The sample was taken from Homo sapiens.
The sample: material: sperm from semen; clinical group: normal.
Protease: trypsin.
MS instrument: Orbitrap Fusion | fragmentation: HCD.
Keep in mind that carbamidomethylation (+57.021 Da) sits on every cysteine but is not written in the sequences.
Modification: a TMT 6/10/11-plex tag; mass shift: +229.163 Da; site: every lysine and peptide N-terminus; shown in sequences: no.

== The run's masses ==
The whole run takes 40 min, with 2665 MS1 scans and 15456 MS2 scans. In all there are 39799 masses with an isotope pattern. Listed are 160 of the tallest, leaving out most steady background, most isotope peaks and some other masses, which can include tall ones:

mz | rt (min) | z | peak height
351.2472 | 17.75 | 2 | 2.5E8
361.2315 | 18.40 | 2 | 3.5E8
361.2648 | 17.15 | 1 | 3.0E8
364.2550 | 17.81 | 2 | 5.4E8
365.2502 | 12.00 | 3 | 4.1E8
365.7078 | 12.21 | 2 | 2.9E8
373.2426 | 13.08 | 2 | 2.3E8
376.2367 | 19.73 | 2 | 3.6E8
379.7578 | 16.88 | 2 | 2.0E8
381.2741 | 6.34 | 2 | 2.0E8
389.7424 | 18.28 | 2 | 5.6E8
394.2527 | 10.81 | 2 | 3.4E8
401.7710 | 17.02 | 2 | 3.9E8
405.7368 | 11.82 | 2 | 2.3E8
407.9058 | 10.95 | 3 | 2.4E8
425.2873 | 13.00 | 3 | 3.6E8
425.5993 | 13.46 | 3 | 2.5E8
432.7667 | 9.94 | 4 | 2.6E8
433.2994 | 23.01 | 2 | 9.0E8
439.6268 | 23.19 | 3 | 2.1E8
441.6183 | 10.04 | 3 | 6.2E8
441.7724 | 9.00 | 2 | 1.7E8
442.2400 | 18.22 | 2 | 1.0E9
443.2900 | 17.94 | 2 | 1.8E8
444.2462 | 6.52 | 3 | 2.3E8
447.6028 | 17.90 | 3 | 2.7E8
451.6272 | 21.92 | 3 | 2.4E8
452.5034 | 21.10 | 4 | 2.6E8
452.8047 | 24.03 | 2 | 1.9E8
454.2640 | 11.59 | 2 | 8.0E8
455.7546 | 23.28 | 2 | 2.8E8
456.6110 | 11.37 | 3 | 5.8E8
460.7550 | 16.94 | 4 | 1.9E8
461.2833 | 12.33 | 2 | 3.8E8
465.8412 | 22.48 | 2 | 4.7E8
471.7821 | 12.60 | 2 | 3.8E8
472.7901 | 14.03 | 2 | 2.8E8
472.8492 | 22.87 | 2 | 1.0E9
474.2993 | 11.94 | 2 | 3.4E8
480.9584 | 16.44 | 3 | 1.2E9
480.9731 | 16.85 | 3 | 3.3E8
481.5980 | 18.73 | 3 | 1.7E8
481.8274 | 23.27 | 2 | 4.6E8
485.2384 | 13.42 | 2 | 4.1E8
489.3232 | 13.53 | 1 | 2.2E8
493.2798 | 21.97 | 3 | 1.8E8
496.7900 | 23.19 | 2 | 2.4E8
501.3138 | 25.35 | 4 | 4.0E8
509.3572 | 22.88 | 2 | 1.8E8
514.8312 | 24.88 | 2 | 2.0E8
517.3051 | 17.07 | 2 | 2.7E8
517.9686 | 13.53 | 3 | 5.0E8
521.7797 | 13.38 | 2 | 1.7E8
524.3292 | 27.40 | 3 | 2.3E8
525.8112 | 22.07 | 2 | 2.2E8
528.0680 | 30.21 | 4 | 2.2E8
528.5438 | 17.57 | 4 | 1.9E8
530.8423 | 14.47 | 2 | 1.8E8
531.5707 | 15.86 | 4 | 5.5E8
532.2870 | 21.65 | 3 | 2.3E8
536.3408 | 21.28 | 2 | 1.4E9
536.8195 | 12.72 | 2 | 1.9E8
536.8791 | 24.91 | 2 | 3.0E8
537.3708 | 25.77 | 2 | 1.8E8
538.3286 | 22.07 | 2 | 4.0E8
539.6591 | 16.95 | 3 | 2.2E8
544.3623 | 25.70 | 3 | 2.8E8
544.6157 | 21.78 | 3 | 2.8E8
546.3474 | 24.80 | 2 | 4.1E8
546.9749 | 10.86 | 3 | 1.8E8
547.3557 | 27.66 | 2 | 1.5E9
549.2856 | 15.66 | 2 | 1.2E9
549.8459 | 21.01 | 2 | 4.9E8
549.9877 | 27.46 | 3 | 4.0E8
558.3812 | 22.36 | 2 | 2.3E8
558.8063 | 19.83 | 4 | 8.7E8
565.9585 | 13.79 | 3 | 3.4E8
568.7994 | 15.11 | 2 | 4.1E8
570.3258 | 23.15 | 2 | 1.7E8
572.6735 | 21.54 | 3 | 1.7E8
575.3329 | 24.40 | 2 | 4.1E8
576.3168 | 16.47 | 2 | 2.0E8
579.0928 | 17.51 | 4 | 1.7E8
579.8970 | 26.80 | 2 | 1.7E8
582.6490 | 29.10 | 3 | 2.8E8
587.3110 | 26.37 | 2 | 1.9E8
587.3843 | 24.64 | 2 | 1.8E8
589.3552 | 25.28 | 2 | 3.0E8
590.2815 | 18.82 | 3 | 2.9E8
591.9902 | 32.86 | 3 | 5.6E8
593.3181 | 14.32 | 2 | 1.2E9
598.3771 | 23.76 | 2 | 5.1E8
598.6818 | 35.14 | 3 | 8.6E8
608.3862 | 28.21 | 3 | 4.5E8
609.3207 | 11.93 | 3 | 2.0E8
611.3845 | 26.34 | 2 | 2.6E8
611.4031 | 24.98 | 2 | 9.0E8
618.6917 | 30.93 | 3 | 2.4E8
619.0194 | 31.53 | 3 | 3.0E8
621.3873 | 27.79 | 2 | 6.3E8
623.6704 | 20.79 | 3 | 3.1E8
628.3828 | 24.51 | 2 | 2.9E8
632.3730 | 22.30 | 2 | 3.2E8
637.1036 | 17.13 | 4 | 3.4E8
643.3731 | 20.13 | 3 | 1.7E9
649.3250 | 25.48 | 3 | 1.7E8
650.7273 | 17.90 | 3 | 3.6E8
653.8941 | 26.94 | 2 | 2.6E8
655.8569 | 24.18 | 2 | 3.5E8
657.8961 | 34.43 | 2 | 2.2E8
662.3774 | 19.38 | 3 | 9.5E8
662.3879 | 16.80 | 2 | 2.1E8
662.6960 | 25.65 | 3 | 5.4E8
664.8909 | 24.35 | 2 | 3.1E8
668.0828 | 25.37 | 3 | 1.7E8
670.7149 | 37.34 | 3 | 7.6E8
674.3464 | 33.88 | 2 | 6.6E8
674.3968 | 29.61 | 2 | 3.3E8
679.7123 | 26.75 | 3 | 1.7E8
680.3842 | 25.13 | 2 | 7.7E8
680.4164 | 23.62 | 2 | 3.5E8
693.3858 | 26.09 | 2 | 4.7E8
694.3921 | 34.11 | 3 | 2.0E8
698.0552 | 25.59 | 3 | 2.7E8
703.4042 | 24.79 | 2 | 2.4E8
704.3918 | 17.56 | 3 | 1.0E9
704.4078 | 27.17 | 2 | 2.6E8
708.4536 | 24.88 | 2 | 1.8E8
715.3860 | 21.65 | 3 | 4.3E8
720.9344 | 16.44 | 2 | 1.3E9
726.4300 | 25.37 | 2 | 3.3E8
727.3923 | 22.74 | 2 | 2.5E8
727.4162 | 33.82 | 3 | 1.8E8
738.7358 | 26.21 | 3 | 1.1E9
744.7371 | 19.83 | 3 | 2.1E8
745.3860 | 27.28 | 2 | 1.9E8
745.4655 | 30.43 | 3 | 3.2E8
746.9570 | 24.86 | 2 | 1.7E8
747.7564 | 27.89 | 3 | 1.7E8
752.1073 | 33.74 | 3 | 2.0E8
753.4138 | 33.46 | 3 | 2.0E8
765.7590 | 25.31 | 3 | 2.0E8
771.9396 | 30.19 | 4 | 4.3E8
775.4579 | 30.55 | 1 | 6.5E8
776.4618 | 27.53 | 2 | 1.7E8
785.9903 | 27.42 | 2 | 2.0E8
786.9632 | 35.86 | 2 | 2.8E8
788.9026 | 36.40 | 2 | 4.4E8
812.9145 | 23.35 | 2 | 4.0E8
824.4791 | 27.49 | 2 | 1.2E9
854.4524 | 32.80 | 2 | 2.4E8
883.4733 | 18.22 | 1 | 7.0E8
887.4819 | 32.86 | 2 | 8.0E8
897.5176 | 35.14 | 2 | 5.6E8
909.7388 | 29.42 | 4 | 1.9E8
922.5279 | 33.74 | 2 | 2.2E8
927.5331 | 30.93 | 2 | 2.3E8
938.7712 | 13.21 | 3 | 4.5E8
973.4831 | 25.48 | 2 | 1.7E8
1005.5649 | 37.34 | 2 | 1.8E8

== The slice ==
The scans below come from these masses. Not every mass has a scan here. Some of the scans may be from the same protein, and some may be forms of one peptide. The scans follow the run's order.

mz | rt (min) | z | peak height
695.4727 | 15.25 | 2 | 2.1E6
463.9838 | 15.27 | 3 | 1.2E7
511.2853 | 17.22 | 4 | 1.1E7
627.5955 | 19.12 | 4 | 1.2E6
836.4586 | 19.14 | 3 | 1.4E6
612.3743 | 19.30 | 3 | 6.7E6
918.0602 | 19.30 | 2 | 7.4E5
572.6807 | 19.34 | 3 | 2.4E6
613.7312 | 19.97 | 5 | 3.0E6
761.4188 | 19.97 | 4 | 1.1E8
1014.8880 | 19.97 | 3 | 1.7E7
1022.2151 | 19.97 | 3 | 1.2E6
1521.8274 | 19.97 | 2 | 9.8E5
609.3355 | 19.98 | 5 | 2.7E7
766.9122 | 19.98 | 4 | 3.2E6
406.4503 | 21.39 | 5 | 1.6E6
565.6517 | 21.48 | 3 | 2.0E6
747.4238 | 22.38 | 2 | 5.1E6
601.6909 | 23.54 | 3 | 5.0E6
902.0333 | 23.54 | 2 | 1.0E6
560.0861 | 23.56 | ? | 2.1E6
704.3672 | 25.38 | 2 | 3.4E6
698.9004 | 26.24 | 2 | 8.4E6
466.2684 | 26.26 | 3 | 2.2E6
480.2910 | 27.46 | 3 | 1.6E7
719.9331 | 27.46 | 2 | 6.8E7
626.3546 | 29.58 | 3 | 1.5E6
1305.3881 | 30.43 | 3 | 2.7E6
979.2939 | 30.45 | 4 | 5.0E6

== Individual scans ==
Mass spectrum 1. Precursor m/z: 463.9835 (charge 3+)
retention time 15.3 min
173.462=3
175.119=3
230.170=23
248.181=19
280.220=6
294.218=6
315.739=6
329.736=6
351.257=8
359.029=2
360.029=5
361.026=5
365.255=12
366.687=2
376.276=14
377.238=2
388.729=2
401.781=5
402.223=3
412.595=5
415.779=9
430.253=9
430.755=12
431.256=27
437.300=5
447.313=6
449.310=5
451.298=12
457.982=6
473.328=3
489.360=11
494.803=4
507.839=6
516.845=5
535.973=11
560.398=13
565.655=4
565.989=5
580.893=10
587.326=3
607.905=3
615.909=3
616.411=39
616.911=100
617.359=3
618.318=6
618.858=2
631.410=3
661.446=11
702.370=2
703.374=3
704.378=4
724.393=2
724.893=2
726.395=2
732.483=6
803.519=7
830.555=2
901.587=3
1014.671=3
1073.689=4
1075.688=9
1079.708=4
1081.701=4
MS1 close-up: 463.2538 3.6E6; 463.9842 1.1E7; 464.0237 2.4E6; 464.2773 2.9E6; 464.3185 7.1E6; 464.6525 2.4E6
Assignment: KAATALK
Confidence: confident, 99%
Protein: Protein disulfide-isomerase A6 (PDIA6, Q15084)
Peak identities: 230.17 = whole tag | 294.22 = b1^2 | 329.74 = b2^2 | 365.26 = b3^2 | 376.28 = y1 | 415.78 = b4^2 | 451.30 = b5^2 | 457.98 = p-H2O^3 | 489.36 = y2 | 507.84 = b6^2 | 560.40 = y3 | 661.45 = y4 | 732.48 = y5 | 803.52 = y6 | 830.56 = b4 | 901.59 = b5 | 1014.67 = b6

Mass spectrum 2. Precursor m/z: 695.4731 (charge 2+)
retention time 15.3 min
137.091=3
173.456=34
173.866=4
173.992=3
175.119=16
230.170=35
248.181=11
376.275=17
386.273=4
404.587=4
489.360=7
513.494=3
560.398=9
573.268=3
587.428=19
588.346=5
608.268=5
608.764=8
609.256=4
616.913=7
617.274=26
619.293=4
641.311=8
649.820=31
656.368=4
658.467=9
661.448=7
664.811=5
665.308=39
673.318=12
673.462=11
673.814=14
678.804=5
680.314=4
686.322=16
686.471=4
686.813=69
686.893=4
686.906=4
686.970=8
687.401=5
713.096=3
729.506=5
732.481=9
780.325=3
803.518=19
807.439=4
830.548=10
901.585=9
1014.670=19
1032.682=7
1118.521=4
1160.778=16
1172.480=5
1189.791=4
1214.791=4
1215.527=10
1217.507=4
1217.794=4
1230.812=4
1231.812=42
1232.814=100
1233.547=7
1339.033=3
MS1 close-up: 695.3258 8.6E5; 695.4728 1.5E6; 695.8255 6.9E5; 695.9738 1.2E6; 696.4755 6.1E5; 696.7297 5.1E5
Same neutral mass as scan 1, in a different charge state and at about the same time. Recurring here: that scan's b5, b6, y1, y2, y3, y4, y5 and y6.
Assignment: KAATALK
Confidence: confident, 99%
Protein: Protein disulfide-isomerase A6 (PDIA6, Q15084)
Peak identities: 230.17 = whole tag | 376.28 = y1 | 489.36 = y2 | 560.40 = y3 | 587.43 = b1 | 658.47 = b2 | 661.45 = y4 | 686.47 = p-H2O^2 | 729.51 = b3 | 732.48 = y5 | 803.52 = y6 | 830.55 = b4 | 901.59 = b5 | 1014.67 = b6

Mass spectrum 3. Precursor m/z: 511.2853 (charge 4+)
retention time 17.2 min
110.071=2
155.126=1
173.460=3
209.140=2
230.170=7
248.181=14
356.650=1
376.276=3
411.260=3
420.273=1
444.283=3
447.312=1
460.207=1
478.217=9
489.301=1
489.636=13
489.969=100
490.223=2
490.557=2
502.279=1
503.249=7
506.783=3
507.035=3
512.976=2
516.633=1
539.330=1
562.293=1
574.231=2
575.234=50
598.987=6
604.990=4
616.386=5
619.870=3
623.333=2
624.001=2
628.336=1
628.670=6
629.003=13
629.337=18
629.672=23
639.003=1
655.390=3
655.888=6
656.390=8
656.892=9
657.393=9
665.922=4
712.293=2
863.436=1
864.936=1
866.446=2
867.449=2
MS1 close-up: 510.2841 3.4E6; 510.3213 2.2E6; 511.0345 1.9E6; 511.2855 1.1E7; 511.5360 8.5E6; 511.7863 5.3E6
Assignment: not identified

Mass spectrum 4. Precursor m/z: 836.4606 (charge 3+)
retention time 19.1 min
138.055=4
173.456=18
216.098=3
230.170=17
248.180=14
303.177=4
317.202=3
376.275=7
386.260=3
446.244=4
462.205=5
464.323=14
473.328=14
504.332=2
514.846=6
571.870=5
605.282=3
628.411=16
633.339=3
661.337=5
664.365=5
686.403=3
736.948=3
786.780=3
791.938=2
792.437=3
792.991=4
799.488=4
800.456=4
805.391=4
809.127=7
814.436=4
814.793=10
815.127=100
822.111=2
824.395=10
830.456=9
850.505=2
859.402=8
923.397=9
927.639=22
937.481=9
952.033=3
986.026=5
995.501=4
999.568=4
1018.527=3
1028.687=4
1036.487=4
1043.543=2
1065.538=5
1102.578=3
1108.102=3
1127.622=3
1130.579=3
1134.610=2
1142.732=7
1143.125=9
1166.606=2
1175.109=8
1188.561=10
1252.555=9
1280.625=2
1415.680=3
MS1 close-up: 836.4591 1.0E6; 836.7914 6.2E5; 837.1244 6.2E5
Assignment: SESQM(+15.99)DITDINTPKPK
Confidence: confident, 99%
Protein: Neprilysin (MME, P08473)
Peak identities: 230.17 = whole tag | 317.20 = b1 | 376.28 = y1 | 446.24 = b2 | 464.32 = y4^2 | 473.33 = y2 | 514.85 = y5^2 | 571.87 = y6^2 | 628.41 = y7^2 | 633.34 = a4 | 661.34 = b4 | 792.99 = y10^2 | 815.13 = p-CH4SO^3 | 830.46 = p-H2O^3 | 850.51 = y11^2 | 859.40 = b6-CH4SO | 923.40 = b6 | 927.64 = y4 | 1028.69 = y5 | 1036.49 = b7 | 1142.73 = y6 | 1188.56 = b9-CH4SO | 1252.56 = b9 | 1415.68 = b11-CH4SO

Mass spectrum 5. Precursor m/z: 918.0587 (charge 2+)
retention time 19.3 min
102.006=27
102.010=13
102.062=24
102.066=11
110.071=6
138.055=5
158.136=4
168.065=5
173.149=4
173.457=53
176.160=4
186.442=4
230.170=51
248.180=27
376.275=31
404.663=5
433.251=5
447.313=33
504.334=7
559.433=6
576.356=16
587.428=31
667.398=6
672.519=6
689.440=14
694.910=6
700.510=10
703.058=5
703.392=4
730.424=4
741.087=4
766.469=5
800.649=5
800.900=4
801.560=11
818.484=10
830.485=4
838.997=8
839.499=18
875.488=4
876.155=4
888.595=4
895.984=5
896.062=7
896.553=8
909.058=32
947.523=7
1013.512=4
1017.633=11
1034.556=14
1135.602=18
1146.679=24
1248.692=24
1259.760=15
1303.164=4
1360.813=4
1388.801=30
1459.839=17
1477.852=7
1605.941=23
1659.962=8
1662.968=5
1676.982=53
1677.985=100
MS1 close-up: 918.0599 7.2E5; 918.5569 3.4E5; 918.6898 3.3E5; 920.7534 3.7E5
Assignment: KLTSEEIEAK
Confidence: confident, 99%
Protein: Cullin-5 (CUL5, Q93034)
Peak identities: 230.17 = whole tag | 376.28 = y1 | 447.31 = y2 | 559.43 = a1 | 576.36 = y3 | 587.43 = b1 | 672.52 = a2 | 689.44 = y4 | 694.91 = b8^2 | 700.51 = b2 | 730.42 = b9^2 | 801.56 = b3 | 818.48 = y5 | 888.60 = b4 | 909.06 = p-H2O^2 | 947.52 = y6 | 1017.63 = b5 | 1034.56 = y7 | 1135.60 = y8 | 1146.68 = b6 | 1248.69 = y9 | 1259.76 = b7 | 1360.81 = a8 | 1388.80 = b8 | 1459.84 = b9

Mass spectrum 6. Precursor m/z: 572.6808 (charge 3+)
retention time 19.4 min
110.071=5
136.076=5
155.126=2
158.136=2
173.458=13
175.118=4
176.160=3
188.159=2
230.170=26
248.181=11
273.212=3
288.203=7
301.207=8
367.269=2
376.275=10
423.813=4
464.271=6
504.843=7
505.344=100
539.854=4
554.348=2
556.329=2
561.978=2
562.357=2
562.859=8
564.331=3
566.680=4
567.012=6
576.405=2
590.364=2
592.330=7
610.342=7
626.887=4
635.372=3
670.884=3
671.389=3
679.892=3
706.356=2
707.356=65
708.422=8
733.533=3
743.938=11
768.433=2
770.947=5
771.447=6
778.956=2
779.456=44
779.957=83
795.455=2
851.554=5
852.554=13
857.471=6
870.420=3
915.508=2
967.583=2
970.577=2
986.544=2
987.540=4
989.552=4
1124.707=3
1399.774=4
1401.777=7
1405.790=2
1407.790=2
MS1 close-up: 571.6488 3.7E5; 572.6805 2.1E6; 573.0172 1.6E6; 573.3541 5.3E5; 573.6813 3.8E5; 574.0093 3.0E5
Assignment: AYQN(+0.98)YIKK
Confidence: confident, 99%
Protein: Neprilysin (MME, P08473)
Peak identities: 136.08 = immonium Y | 230.17 = whole tag | 273.21 = a1 | 301.21 = b1 | 367.27 = y2^2 | 376.28 = y1 | 423.81 = y3^2 | 464.27 = b2 | 505.34 = y4^2 | 554.35 = y5-NH3^2 | 562.86 = y5^2 | 564.33 = a3 | 566.68 = p-H2O^3 | 567.01 = p-H2O^3 13C | 592.33 = b3 | 626.89 = y6^2 | 670.88 = b7^2 | 671.39 = b7^2 13C | 707.36 = b4 | 708.42 = y7^2 | 733.53 = y2 | 870.42 = b5 | 1124.71 = y5

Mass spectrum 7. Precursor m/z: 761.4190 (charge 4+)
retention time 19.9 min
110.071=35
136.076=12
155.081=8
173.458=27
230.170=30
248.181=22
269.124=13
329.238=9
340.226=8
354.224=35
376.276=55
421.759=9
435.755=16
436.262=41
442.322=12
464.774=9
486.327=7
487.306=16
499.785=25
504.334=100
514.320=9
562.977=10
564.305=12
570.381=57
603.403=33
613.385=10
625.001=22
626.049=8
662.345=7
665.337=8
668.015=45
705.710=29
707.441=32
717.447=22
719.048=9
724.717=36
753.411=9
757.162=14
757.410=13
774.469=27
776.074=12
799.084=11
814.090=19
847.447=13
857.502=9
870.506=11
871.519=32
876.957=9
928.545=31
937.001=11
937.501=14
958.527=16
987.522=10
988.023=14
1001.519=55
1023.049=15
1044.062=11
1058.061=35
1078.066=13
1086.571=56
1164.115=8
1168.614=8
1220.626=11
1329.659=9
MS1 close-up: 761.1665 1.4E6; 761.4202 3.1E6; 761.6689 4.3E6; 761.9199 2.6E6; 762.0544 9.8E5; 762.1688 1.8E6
Assignment: VLQHYQESDKGEELGPGNVQK
Confidence: confident, 99%
Protein: Mitochondrial carrier homolog 2 (MTCH2, Q9Y6C9)
Peak identities: 110.07 = immonium H | 136.08 = immonium Y | 155.08 = int. GP | 230.17 = whole tag | 269.12 = int. PGN | 329.24 = b1 | 354.22 = b4^2 | 376.28 = y1 | 435.76 = b5^2 | 436.26 = y6^2 | 442.32 = b2 | 464.77 = y7^2 | 486.33 = y2-H2O | 487.31 = y2-NH3 | 499.79 = b6^2 | 504.33 = y2 | 562.98 = b10^3 | 564.31 = b7^2 | 570.38 = b3 | 603.40 = y3 | 625.00 = b12^3 | 665.34 = b9^2 | 668.02 = b13^3 | 705.71 = b14^3 | 707.44 = b4 | 717.45 = y4 | 724.72 = b15^3 | 757.16 = p-NH3^4 | 757.41 = p-NH3^4 13C | 774.47 = y5 | 776.07 = b17^3 | 814.09 = b18^3 | 857.50 = y12^2 | 870.51 = b5 | 871.52 = y6 | 928.55 = y7 | 937.00 = b12^2 | 937.50 = b12^2 13C | 958.53 = y14^2 | 1001.52 = b13^2 | 1023.05 = y15^2 | 1058.06 = b14^2 | 1078.07 = b15-NH3^2 | 1086.57 = b15^2 | 1168.61 = y17^2 | 1220.63 = b18^2 | 1329.66 = b9

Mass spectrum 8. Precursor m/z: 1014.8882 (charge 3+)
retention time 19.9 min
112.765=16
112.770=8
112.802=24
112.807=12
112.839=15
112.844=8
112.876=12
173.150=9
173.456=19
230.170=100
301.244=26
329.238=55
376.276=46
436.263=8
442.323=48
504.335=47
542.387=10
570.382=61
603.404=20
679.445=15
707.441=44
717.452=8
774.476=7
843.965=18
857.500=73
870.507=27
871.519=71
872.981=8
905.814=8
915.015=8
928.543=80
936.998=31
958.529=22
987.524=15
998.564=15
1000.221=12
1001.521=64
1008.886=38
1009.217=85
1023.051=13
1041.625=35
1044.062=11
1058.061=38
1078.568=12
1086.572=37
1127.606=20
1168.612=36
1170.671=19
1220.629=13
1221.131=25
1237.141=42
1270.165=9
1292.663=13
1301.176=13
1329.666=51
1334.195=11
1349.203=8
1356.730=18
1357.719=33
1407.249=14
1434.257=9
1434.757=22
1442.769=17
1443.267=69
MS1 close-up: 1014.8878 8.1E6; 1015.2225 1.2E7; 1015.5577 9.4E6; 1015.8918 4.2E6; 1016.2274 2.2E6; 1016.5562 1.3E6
Same neutral mass as scan 7, in a different charge state and at about the same time. The peaks in common include scan 7's y5, y6, y6^2, y7, y12^2, y14^2, y15^2 and y17^2.
Assignment: VLQHYQESDKGEELGPGNVQK
Confidence: confident, 99%
Protein: Mitochondrial carrier homolog 2 (MTCH2, Q9Y6C9)
Peak identities: 230.17 = whole tag | 301.24 = a1 | 329.24 = b1 | 376.28 = y1 | 436.26 = y6^2 | 442.32 = b2 | 504.34 = y2 | 542.39 = a3 | 570.38 = b3 | 603.40 = y3 | 679.45 = a4 | 707.44 = b4 | 717.45 = y4 | 774.48 = y5 | 843.97 = b10^2 | 857.50 = y12^2 | 870.51 = b5 | 871.52 = y6 | 915.02 = y13^2 | 928.54 = y7 | 937.00 = b12^2 | 958.53 = y14^2 | 998.56 = b6 | 1001.52 = b13^2 | 1008.89 = p-H2O^3 | 1009.22 = p-NH3^3 | 1023.05 = y15^2 | 1041.63 = y8 | 1058.06 = b14^2 | 1078.57 = y16-NH3^2 | 1086.57 = b15^2 | 1127.61 = b7 | 1168.61 = y17^2 | 1170.67 = y9 | 1220.63 = b18^2 | 1221.13 = b18^2 13C | 1237.14 = y18^2 | 1270.17 = b19^2 | 1292.66 = y19-NH3^2 | 1301.18 = y19^2 | 1329.67 = b9 | 1334.20 = b20^2 | 1349.20 = y20-NH3^2 | 1356.73 = y11 | 1357.72 = y20^2

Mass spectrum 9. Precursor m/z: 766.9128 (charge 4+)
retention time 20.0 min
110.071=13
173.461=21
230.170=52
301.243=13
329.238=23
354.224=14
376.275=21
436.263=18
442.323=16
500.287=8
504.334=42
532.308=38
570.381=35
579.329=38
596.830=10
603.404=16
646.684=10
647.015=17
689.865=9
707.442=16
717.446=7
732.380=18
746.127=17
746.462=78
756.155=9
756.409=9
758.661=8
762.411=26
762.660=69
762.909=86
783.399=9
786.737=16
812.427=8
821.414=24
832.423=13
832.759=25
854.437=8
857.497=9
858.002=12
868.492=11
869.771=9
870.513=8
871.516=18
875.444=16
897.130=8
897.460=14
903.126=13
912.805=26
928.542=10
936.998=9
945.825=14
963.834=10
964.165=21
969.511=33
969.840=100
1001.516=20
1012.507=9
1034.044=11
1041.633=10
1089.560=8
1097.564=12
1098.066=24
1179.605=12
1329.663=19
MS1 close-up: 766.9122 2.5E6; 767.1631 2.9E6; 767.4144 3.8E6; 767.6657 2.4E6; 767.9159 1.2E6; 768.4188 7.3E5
Compared with scan 7, the neutral mass is about 21.98 Da heavier. Shared peaks include that scan's b12^2, y1, y2, y3, y4, y6, y6^2 and y7. Shifted by that mass, divided by the ion's charge: scan 7's b13^2 to 1012.51, b15^2 to 1097.56, b17^3 to 783.40, b18^3 to 821.41, y12^2 to 868.49.
Assignment: VLQHYQESDKGEELGPGNVQK and a sodium ion in place of a proton (+21.982 Da), position not fixed by the fragments
Confidence: fairly confident, 90%
Protein: Mitochondrial carrier homolog 2 (MTCH2, Q9Y6C9)
Peak identities: 110.07 = immonium H | 230.17 = whole tag | 301.24 = a1 | 329.24 = b1 | 354.22 = b4^2 | 376.28 = y1 | 436.26 = y6^2 | 442.32 = b2 | 504.33 = y2 | 570.38 = b3 | 579.33 = y12^3 | 596.83 = y9^2 | 603.40 = y3 | 646.68 = y14^3 | 647.02 = y14^3 13C | 689.87 = y11^2 | 707.44 = b4 | 717.45 = y4 | 732.38 = y16^3 | 762.41 = p-H2O^4 | 762.66 = p-NH3^4 | 762.91 = p-NH3^4 13C | 783.40 = b17^3 | 786.74 = y17^3 | 821.41 = b18^3 | 832.42 = y18^3 | 832.76 = y18^3 13C | 854.44 = b19^3 | 868.49 = y12^2 | 870.51 = b5 | 871.52 = y6 | 897.13 = b20^3 | 897.46 = b20^3 13C | 912.81 = y20^3 | 928.54 = y7 | 937.00 = b12^2 | 969.51 = y14^2 | 1012.51 = b13^2 | 1034.04 = y15^2 | 1041.63 = y8 | 1089.56 = y16-NH3^2 | 1097.56 = b15^2 | 1098.07 = y16^2 | 1179.61 = y17^2 | 1329.66 = b9

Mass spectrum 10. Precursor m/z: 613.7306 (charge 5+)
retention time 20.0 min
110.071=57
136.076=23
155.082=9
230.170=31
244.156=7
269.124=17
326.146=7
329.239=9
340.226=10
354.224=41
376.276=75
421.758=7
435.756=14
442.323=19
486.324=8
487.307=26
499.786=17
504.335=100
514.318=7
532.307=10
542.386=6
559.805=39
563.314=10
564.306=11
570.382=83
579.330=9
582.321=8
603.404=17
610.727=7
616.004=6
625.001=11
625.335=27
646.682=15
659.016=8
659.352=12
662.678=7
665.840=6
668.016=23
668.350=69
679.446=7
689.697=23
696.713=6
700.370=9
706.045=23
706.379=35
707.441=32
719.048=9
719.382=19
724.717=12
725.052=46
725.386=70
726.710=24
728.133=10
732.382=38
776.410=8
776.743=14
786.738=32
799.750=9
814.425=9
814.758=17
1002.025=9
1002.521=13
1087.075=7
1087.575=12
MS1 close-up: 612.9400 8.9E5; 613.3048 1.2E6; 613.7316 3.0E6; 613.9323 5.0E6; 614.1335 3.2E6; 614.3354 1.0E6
The same neutral mass and time as scan 9, whose b4, b4^2, y2, y3, y12^3, y14^3, y16^3 and y17^3 are here too. So this is probably the same peptide, though this scan can't settle it alone.
Assignment: no peptide assigned

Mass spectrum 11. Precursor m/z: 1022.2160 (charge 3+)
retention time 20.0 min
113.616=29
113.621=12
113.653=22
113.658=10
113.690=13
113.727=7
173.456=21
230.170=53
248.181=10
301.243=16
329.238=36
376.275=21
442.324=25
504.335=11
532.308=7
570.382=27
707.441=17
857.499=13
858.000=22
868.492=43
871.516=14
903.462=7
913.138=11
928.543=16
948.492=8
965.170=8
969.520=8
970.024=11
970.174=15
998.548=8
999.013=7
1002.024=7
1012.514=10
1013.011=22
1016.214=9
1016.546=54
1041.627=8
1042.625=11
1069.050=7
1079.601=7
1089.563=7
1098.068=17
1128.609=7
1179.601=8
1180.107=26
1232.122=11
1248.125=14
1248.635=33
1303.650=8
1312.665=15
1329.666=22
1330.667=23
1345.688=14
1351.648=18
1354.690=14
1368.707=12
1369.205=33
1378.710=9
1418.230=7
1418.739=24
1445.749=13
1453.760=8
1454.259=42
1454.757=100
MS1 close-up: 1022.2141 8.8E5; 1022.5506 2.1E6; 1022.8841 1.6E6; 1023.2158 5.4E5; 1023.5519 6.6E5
Same neutral mass as scan 9, at another charge and at about the same time. A modification may sit on another residue here, which would move the fragments between the two sites. The peaks in common include scan 9's y1, y2, y6, y7, y8, y14^2, y16^2 and y17^2.
Assignment: VLQHYQESDKGEELGPGNVQK + a sodium ion in place of a proton (+21.982 Da) (site open)
Confidence: fairly confident, 90%
Protein: Mitochondrial carrier homolog 2 (MTCH2, Q9Y6C9)
Peak identities: 230.17 = whole tag | 301.24 = a1 | 329.24 = b1 | 376.28 = y1 | 442.32 = b2 | 504.34 = y2 | 570.38 = b3 | 707.44 = b4 | 857.50 = y12^2 | 858.00 = y12^2 13C | 871.52 = y6 | 928.54 = y7 | 969.52 = y14^2 | 970.02 = y14^2 13C | 1012.51 = b13^2 | 1013.01 = b13^2 13C | 1016.21 = p-H2O^3 | 1016.55 = p-NH3^3 | 1041.63 = y8 | 1069.05 = b14^2 | 1089.56 = y16-NH3^2 | 1098.07 = y16^2 | 1179.60 = y17^2 | 1248.13 = y18^2 | 1248.64 = y18^2 13C | 1303.65 = y19-NH3^2 | 1351.65 = b9 | 1368.71 = y20^2 | 1369.21 = y20^2 13C

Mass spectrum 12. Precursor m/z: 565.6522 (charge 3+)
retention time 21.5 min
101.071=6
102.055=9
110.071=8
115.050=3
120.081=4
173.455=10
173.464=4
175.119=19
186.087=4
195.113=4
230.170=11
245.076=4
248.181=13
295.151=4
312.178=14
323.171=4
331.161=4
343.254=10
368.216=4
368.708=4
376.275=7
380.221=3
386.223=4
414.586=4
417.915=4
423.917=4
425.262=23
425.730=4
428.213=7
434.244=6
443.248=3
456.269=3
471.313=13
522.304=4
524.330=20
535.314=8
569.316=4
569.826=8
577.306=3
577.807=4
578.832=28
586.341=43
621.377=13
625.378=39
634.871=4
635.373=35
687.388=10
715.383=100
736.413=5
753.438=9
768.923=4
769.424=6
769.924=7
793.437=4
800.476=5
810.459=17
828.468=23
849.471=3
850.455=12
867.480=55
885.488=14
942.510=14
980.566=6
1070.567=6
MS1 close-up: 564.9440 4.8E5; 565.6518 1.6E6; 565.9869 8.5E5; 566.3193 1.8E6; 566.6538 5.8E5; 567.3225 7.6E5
Assignment: LQDELGGQTVLHR
Confidence: confident, 99%
Protein: Villin-like protein (VILL, O15195)
Peak identities: 101.07 = immonium Q | 102.06 = immonium E | 110.07 = immonium H | 115.05 = int. GG | 175.12 = y1 | 186.09 = int. GQ | 230.17 = whole tag | 245.08 = int. DE | 295.15 = y2-NH3 | 312.18 = y2 | 343.25 = b1 | 368.22 = y6-H2O^2 | 368.71 = y6-NH3^2 | 425.26 = y3 | 425.73 = y8-NH3^2 | 434.24 = y8^2 | 471.31 = b2 | 524.33 = y4 | 569.32 = b3-NH3 | 586.34 = b3 | 625.38 = y5 | 687.39 = a4 | 715.38 = b4 | 736.41 = y6-NH3 | 753.44 = y6 | 793.44 = y7-NH3 | 800.48 = a5 | 810.46 = y7 | 828.47 = b5 | 849.47 = y8-H2O | 850.46 = y8-NH3 | 867.48 = y8 | 885.49 = b6 | 942.51 = b7 | 980.57 = y9 | 1070.57 = b8

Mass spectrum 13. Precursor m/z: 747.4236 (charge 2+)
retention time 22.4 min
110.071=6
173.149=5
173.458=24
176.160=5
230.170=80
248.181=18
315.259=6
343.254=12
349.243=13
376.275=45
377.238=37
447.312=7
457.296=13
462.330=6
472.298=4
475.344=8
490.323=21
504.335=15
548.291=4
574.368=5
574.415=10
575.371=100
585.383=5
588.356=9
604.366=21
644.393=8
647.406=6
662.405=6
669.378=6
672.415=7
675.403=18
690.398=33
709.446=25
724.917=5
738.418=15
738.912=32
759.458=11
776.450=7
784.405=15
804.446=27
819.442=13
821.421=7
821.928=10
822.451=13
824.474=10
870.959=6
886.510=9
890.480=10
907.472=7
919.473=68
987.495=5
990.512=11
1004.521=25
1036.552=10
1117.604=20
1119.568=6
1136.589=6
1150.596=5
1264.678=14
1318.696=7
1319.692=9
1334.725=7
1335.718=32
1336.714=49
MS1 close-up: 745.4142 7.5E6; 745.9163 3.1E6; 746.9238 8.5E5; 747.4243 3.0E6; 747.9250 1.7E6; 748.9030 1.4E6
Assignment: FLNAEN(+0.98)AQK
Confidence: confident, 99%
Protein: Ran-specific GTPase-activating protein (RANBP1, P43487)
Peak identities: 230.17 = whole tag | 349.24 = a1 | 376.28 = y1 | 377.24 = b1 | 462.33 = a2 | 490.32 = b2 | 504.34 = y2 | 575.37 = y3 | 604.37 = b3 | 647.41 = a4 | 675.40 = b4 | 690.40 = y4 | 738.42 = p-H2O^2 | 738.91 = p-NH3^2 | 776.45 = a5 | 804.45 = b5 | 819.44 = y5 | 890.48 = y6 | 919.47 = b6 | 987.50 = y7-NH3 | 990.51 = b7 | 1004.52 = y7 | 1117.60 = y8

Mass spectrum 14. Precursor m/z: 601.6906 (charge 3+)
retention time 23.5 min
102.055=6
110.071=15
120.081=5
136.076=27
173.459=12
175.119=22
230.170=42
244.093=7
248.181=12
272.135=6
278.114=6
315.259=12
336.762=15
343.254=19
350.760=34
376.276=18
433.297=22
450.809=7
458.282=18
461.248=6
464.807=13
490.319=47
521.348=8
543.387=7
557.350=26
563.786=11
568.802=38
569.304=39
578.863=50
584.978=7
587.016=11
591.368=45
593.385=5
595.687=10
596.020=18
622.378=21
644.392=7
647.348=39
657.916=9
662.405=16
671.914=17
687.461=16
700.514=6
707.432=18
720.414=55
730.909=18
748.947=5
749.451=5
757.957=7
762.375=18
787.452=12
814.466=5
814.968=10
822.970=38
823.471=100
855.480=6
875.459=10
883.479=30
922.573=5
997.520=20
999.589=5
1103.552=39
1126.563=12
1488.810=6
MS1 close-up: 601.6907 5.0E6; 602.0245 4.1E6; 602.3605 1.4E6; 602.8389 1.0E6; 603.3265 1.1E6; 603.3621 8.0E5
Assignment: LKPMLDSVATNR
Confidence: confident, 99%
Protein: Dual 3',5'-cyclic-AMP and -GMP phosphodiesterase 11A (PDE11A, Q9HCR9)
Peak identities: 175.12 = y1 | 230.17 = whole tag | 272.14 = y2-NH3 | 315.26 = a1 | 343.25 = b1 | 350.76 = b2^2 | 461.25 = y4 | 464.81 = b4^2 | 521.35 = b5^2 | 578.86 = b6^2 | 595.69 = p-H2O^3 | 596.02 = p-NH3^3 | 622.38 = b7^2 | 647.35 = y6 | 671.91 = b8^2 | 700.51 = b2 | 707.43 = b9^2 | 730.91 = y11^2 | 748.95 = b10-H2O^2 | 749.45 = b10-H2O^2 13C | 757.96 = b10^2 | 762.38 = y7 | 875.46 = y8 | 1103.55 = y10

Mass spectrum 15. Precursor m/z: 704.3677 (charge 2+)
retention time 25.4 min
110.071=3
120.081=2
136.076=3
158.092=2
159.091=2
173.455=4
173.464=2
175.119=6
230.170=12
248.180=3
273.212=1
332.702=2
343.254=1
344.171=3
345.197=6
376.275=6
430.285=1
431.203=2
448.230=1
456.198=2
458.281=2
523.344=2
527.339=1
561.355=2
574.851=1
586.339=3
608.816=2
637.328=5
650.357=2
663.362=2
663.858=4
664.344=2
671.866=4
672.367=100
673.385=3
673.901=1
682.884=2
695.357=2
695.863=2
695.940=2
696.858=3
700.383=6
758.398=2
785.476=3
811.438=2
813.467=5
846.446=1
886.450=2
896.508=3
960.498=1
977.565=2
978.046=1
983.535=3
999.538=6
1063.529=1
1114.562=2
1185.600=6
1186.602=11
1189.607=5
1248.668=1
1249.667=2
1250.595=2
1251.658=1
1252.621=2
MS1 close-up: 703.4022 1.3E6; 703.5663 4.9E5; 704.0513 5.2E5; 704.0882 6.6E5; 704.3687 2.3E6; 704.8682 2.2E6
Assignment: DLQNLM(+15.99)SWR
Confidence: confident, 99%
Protein: Neprilysin (MME, P08473)
Peak identities: 158.09 = y1-NH3 | 159.09 = immonium W | 175.12 = y1 | 230.17 = whole tag | 344.17 = y2-NH3 | 345.20 = b1 | 430.29 = a2 | 431.20 = y3-NH3 | 448.23 = y3 | 458.28 = b2 | 586.34 = b3 | 672.37 = p-CH4SO^2 | 695.36 = p-H2O^2 | 695.86 = p-H2O^2 13C | 700.38 = b4 | 758.40 = y6-CH4SO | 785.48 = a5 | 813.47 = b5 | 886.45 = y7-CH4SO | 896.51 = b6-CH4SO | 960.50 = b6 | 983.54 = b7-CH4SO | 999.54 = y8-CH4SO | 1063.53 = y8

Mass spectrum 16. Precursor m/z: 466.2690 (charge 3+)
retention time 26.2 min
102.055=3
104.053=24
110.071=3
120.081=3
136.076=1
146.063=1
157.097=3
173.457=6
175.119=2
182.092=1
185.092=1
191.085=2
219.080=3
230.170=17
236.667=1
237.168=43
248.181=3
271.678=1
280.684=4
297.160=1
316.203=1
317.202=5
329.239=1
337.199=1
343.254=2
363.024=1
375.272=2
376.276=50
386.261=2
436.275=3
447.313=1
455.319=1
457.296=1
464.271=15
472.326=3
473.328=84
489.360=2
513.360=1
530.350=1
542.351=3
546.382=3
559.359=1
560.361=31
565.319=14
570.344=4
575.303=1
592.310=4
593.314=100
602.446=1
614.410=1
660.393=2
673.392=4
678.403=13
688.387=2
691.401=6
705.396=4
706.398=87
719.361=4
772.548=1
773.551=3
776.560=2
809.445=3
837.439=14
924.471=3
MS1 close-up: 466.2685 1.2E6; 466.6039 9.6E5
Assignment: SFELMSPK
Confidence: confident, 99%
Protein: Dual 3',5'-cyclic-AMP and -GMP phosphodiesterase 11A (PDE11A, Q9HCR9)
Peak identities: 102.06 = immonium E | 104.05 = immonium M | 120.08 = immonium F | 157.10 = int. SP-CO | 185.09 = int. SP | 191.09 = int. MS-CO | 219.08 = int. MS | 230.17 = whole tag | 237.17 = y2^2 | 271.68 = y3-H2O^2 | 280.68 = y3^2 | 317.20 = b1 | 337.20 = y4-H2O^2 | 376.28 = y1 | 436.28 = a2 | 455.32 = y2-H2O | 464.27 = b2 | 473.33 = y2 | 542.35 = y3-H2O | 560.36 = y3 | 565.32 = a3 | 575.30 = b3-H2O | 593.31 = b3 | 673.39 = y4-H2O | 678.40 = a4 | 688.39 = b4-H2O | 691.40 = y4 | 706.40 = b4 | 809.45 = a5 | 837.44 = b5 | 924.47 = b6

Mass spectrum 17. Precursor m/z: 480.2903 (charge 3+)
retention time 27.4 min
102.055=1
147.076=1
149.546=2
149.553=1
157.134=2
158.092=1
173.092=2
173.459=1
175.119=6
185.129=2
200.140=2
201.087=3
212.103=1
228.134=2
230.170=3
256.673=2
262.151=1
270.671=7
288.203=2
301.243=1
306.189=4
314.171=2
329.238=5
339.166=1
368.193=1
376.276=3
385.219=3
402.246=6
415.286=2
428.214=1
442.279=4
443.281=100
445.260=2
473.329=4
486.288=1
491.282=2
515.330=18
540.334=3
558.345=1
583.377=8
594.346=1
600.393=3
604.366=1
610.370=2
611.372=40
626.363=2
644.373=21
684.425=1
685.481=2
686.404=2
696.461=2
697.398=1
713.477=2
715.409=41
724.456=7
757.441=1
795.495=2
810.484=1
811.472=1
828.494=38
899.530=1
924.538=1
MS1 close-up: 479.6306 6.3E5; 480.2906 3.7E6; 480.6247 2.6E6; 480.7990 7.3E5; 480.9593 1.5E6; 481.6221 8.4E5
Assignment: VNPALAELNLR
Confidence: confident, 99%
Protein: Ribonuclease inhibitor (RNH1, P13489)
Peak identities: 102.06 = immonium E | 157.13 = int. AL-CO | 158.09 = y1-NH3 | 173.09 = int. AE-CO | 175.12 = y1 | 185.13 = int. AL | 200.14 = int. LN-CO | 201.09 = int. AE | 212.10 = int. NP | 228.13 = int. LN | 230.17 = whole tag | 288.20 = y2 | 301.24 = a1 | 314.17 = int. LAE | 329.24 = b1 | 385.22 = y3-NH3 | 402.25 = y3 | 415.29 = a2 | 428.21 = int. AELN | 443.28 = b2 | 515.33 = y4 | 540.33 = b3 | 583.38 = a4 | 594.35 = b4-NH3 | 611.37 = b4 | 626.36 = y5-H2O | 644.37 = y5 | 696.46 = a5 | 697.40 = y6-H2O | 715.41 = y6 | 724.46 = b5 | 795.50 = b6 | 810.48 = y7-H2O | 811.47 = y7-NH3 | 828.49 = y7 | 899.53 = y8 | 924.54 = b7

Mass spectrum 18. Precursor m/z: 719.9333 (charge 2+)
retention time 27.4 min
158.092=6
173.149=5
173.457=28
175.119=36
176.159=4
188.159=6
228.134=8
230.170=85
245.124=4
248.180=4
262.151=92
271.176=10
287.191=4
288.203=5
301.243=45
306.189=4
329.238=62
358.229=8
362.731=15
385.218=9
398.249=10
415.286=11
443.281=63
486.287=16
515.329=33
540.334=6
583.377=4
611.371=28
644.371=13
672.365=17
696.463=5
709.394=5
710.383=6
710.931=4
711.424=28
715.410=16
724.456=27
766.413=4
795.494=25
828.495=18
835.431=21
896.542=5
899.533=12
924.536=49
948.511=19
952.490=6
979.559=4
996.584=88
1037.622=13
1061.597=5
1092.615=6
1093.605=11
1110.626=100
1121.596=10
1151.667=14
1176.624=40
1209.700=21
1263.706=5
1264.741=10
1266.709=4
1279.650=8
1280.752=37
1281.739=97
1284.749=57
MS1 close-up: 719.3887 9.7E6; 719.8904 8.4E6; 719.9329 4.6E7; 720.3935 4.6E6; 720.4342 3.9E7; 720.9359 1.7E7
Same neutral mass as scan 17, at another charge and at about the same time. The peaks in common include scan 17's b7, y1, y2, y4, y5, y6, y7 and y8.
Assignment: VNPALAELNLR
Confidence: confident, 99%
Protein: Ribonuclease inhibitor (RNH1, P13489)
Peak identities: 158.09 = y1-NH3 | 175.12 = y1 | 228.13 = int. LN | 230.17 = whole tag | 271.18 = y2-NH3 | 288.20 = y2 | 301.24 = a1 | 329.24 = b1 | 385.22 = y3-NH3 | 415.29 = a2 | 443.28 = b2 | 515.33 = y4 | 540.33 = b3 | 583.38 = a4 | 611.37 = b4 | 644.37 = y5 | 696.46 = a5 | 710.93 = p-H2O^2 | 711.42 = p-NH3^2 | 715.41 = y6 | 724.46 = b5 | 795.49 = b6 | 828.50 = y7 | 896.54 = a7 | 899.53 = y8 | 924.54 = b7 | 979.56 = y9-NH3 | 996.58 = y9 | 1037.62 = b8 | 1092.62 = y10-H2O | 1093.61 = y10-NH3 | 1110.63 = y10 | 1151.67 = b9 | 1264.74 = b10
Probable co-eluting peptide: GAQWYLIDSR, 2+, precursor 719.39. Ions: 262.15 = y2 | 358.23 = b2 | 486.29 = b3 | 672.37 = b4 | 766.41 = y6 | 835.43 = b5 | 948.51 = b6 | 952.49 = y7 | 1061.60 = b7 | 1176.62 = b8

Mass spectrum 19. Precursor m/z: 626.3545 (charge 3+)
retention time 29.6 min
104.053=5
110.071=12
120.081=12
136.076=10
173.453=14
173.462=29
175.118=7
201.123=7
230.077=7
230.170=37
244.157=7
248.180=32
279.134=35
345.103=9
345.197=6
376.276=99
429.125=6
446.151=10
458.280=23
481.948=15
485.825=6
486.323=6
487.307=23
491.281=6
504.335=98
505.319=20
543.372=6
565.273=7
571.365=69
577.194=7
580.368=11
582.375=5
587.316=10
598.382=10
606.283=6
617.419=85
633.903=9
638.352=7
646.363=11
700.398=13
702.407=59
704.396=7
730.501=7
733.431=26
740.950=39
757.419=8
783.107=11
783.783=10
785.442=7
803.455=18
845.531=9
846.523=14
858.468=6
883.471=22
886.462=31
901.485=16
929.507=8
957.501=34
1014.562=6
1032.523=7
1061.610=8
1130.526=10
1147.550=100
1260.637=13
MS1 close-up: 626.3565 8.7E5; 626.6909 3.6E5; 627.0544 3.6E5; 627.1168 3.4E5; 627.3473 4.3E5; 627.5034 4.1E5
Assignment: DLIMTNDDILQK
Confidence: confident, 99%
Protein: Armadillo repeat-containing protein 8 (ARMC8, Q8IUR7)
Peak identities: 104.05 = immonium M | 230.08 = int. ND | 230.17 = whole tag | 244.16 = y2-NH3^2 | 345.10 = int. NDD | 345.20 = b1 | 376.28 = y1 | 446.15 = int. TNDD | 458.28 = b2 | 486.32 = y2-H2O | 487.31 = y2-NH3 | 504.34 = y2 | 543.37 = a3 | 571.37 = b3 | 617.42 = y3 | 702.41 = b4 | 730.50 = y4 | 785.44 = b5-H2O | 803.46 = b5 | 845.53 = y5 | 1032.52 = b7 | 1130.53 = b8-NH3 | 1147.55 = b8 | 1260.64 = b9

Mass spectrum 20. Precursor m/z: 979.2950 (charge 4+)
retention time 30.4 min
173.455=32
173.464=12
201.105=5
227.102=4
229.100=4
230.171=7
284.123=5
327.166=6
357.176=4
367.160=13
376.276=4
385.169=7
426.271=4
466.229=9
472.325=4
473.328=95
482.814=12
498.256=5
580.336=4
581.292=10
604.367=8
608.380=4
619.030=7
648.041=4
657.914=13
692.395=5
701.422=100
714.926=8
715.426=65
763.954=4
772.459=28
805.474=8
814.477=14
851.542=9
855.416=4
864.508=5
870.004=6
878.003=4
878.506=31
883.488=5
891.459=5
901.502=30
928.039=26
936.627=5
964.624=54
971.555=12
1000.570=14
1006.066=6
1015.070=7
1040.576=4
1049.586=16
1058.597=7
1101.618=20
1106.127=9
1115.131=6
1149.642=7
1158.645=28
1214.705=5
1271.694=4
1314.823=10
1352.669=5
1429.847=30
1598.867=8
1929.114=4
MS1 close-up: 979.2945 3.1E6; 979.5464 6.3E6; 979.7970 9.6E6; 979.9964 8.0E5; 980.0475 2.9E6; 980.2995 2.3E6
Assignment: KYTLPPGVDPTQVSSSLSPEGTLTVEAPMPK
Confidence: confident, 99%
Protein: Heat shock protein beta-1 (HSPB1, P04792)
Peak identities: 201.11 = int. PM-CO | 227.10 = int. PE | 229.10 = int. PM | 230.17 = whole tag | 284.12 = int. PEG | 327.17 = int. PTQ | 376.28 = y1 | 385.17 = int. PEGT | 426.27 = b3^2 | 466.23 = int. PPGVD | 473.33 = y2 | 482.81 = b4^2 | 498.26 = int. PEGTL | 604.37 = y3 | 608.38 = b7^2 | 657.91 = b8^2 | 701.42 = y4 | 715.43 = b9^2 | 763.95 = b10^2 | 772.46 = y5 | 805.47 = b11-H2O^2 | 814.48 = b11^2 | 851.54 = b3 | 878.51 = b12^2 | 883.49 = y6-H2O | 901.50 = y6 | 928.04 = b13^2 | 936.63 = a4 | 964.62 = b4 | 971.56 = b14^2 | 1000.57 = y7 | 1006.07 = b15-H2O^2 | 1015.07 = b15^2 | 1049.59 = b16-H2O^2 | 1058.60 = b16^2 | 1101.62 = y8 | 1106.13 = b17-H2O^2 | 1115.13 = b17^2 | 1149.64 = b18-H2O^2 | 1158.65 = b18^2 | 1214.71 = y9 | 1271.69 = b20^2 | 1314.82 = b8 | 1429.85 = b9 | 1598.87 = y13

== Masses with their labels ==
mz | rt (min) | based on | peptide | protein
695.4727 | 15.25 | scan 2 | KAATALK | PDIA6
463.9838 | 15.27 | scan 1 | KAATALK | PDIA6
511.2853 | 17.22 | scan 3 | unlabelled | -
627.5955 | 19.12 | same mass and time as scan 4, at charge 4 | SESQM(+15.99)DITDINTPKPK | MME
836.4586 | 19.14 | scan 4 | SESQM(+15.99)DITDINTPKPK | MME
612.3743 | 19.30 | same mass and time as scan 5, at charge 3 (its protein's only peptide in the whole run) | KLTSEEIEAK | CUL5 (rests on one peptide)
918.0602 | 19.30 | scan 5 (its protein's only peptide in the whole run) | KLTSEEIEAK | CUL5 (rests on one peptide)
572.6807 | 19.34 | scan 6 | AYQN(+0.98)YIKK | MME
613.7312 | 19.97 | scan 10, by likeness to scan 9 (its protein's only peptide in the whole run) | VLQHYQESDKGEELGPGNVQK, carrying a sodium ion in place of a proton (+21.982 Da) at an undetermined site | MTCH2 (rests on one peptide)
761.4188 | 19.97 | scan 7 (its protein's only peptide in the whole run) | VLQHYQESDKGEELGPGNVQK | MTCH2 (rests on one peptide)
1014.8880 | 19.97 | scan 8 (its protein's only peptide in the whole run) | VLQHYQESDKGEELGPGNVQK | MTCH2 (rests on one peptide)
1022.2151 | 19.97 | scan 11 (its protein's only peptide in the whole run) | VLQHYQESDKGEELGPGNVQK plus a sodium ion in place of a proton (+21.982 Da), site not determined | MTCH2 (rests on one peptide)
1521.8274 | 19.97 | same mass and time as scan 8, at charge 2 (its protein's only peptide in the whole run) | VLQHYQESDKGEELGPGNVQK | MTCH2 (rests on one peptide)
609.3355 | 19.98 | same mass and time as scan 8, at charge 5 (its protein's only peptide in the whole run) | VLQHYQESDKGEELGPGNVQK | MTCH2 (rests on one peptide)
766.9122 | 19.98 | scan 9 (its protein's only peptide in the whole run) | VLQHYQESDKGEELGPGNVQK and a sodium ion in place of a proton (+21.982 Da), position not fixed by the fragments | MTCH2 (rests on one peptide)
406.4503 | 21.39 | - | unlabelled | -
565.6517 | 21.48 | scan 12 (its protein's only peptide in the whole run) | LQDELGGQTVLHR | VILL (rests on one peptide)
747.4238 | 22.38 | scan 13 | FLNAEN(+0.98)AQK | RANBP1
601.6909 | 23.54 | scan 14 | LKPMLDSVATNR | PDE11A
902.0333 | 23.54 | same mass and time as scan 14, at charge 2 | LKPMLDSVATNR | PDE11A
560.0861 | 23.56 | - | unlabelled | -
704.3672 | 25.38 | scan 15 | DLQNLM(+15.99)SWR | MME
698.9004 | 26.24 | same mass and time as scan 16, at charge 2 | SFELMSPK | PDE11A
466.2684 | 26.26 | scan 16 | SFELMSPK | PDE11A
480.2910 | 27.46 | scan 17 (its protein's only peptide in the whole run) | VNPALAELNLR | RNH1 (rests on one peptide)
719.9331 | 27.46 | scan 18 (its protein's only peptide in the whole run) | VNPALAELNLR | RNH1 (rests on one peptide)
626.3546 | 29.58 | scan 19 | DLIMTNDDILQK | ARMC8
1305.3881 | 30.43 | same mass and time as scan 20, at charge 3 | KYTLPPGVDPTQVSSSLSPEGTLTVEAPMPK | HSPB1
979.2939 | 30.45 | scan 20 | KYTLPPGVDPTQVSSSLSPEGTLTVEAPMPK | HSPB1

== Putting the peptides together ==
- Scans 4, 6 and 15: 3 peptides of Neprilysin (MME, P08473). These scans cover residues 4-19, 366-374 and 661-668 of its 750 residues.
- Scans 14 and 16: 2 peptides of Dual 3',5'-cyclic-AMP and -GMP phosphodiesterase 11A (PDE11A, Q9HCR9). These scans cover residues 441-448 and 891-902 of its 933 residues.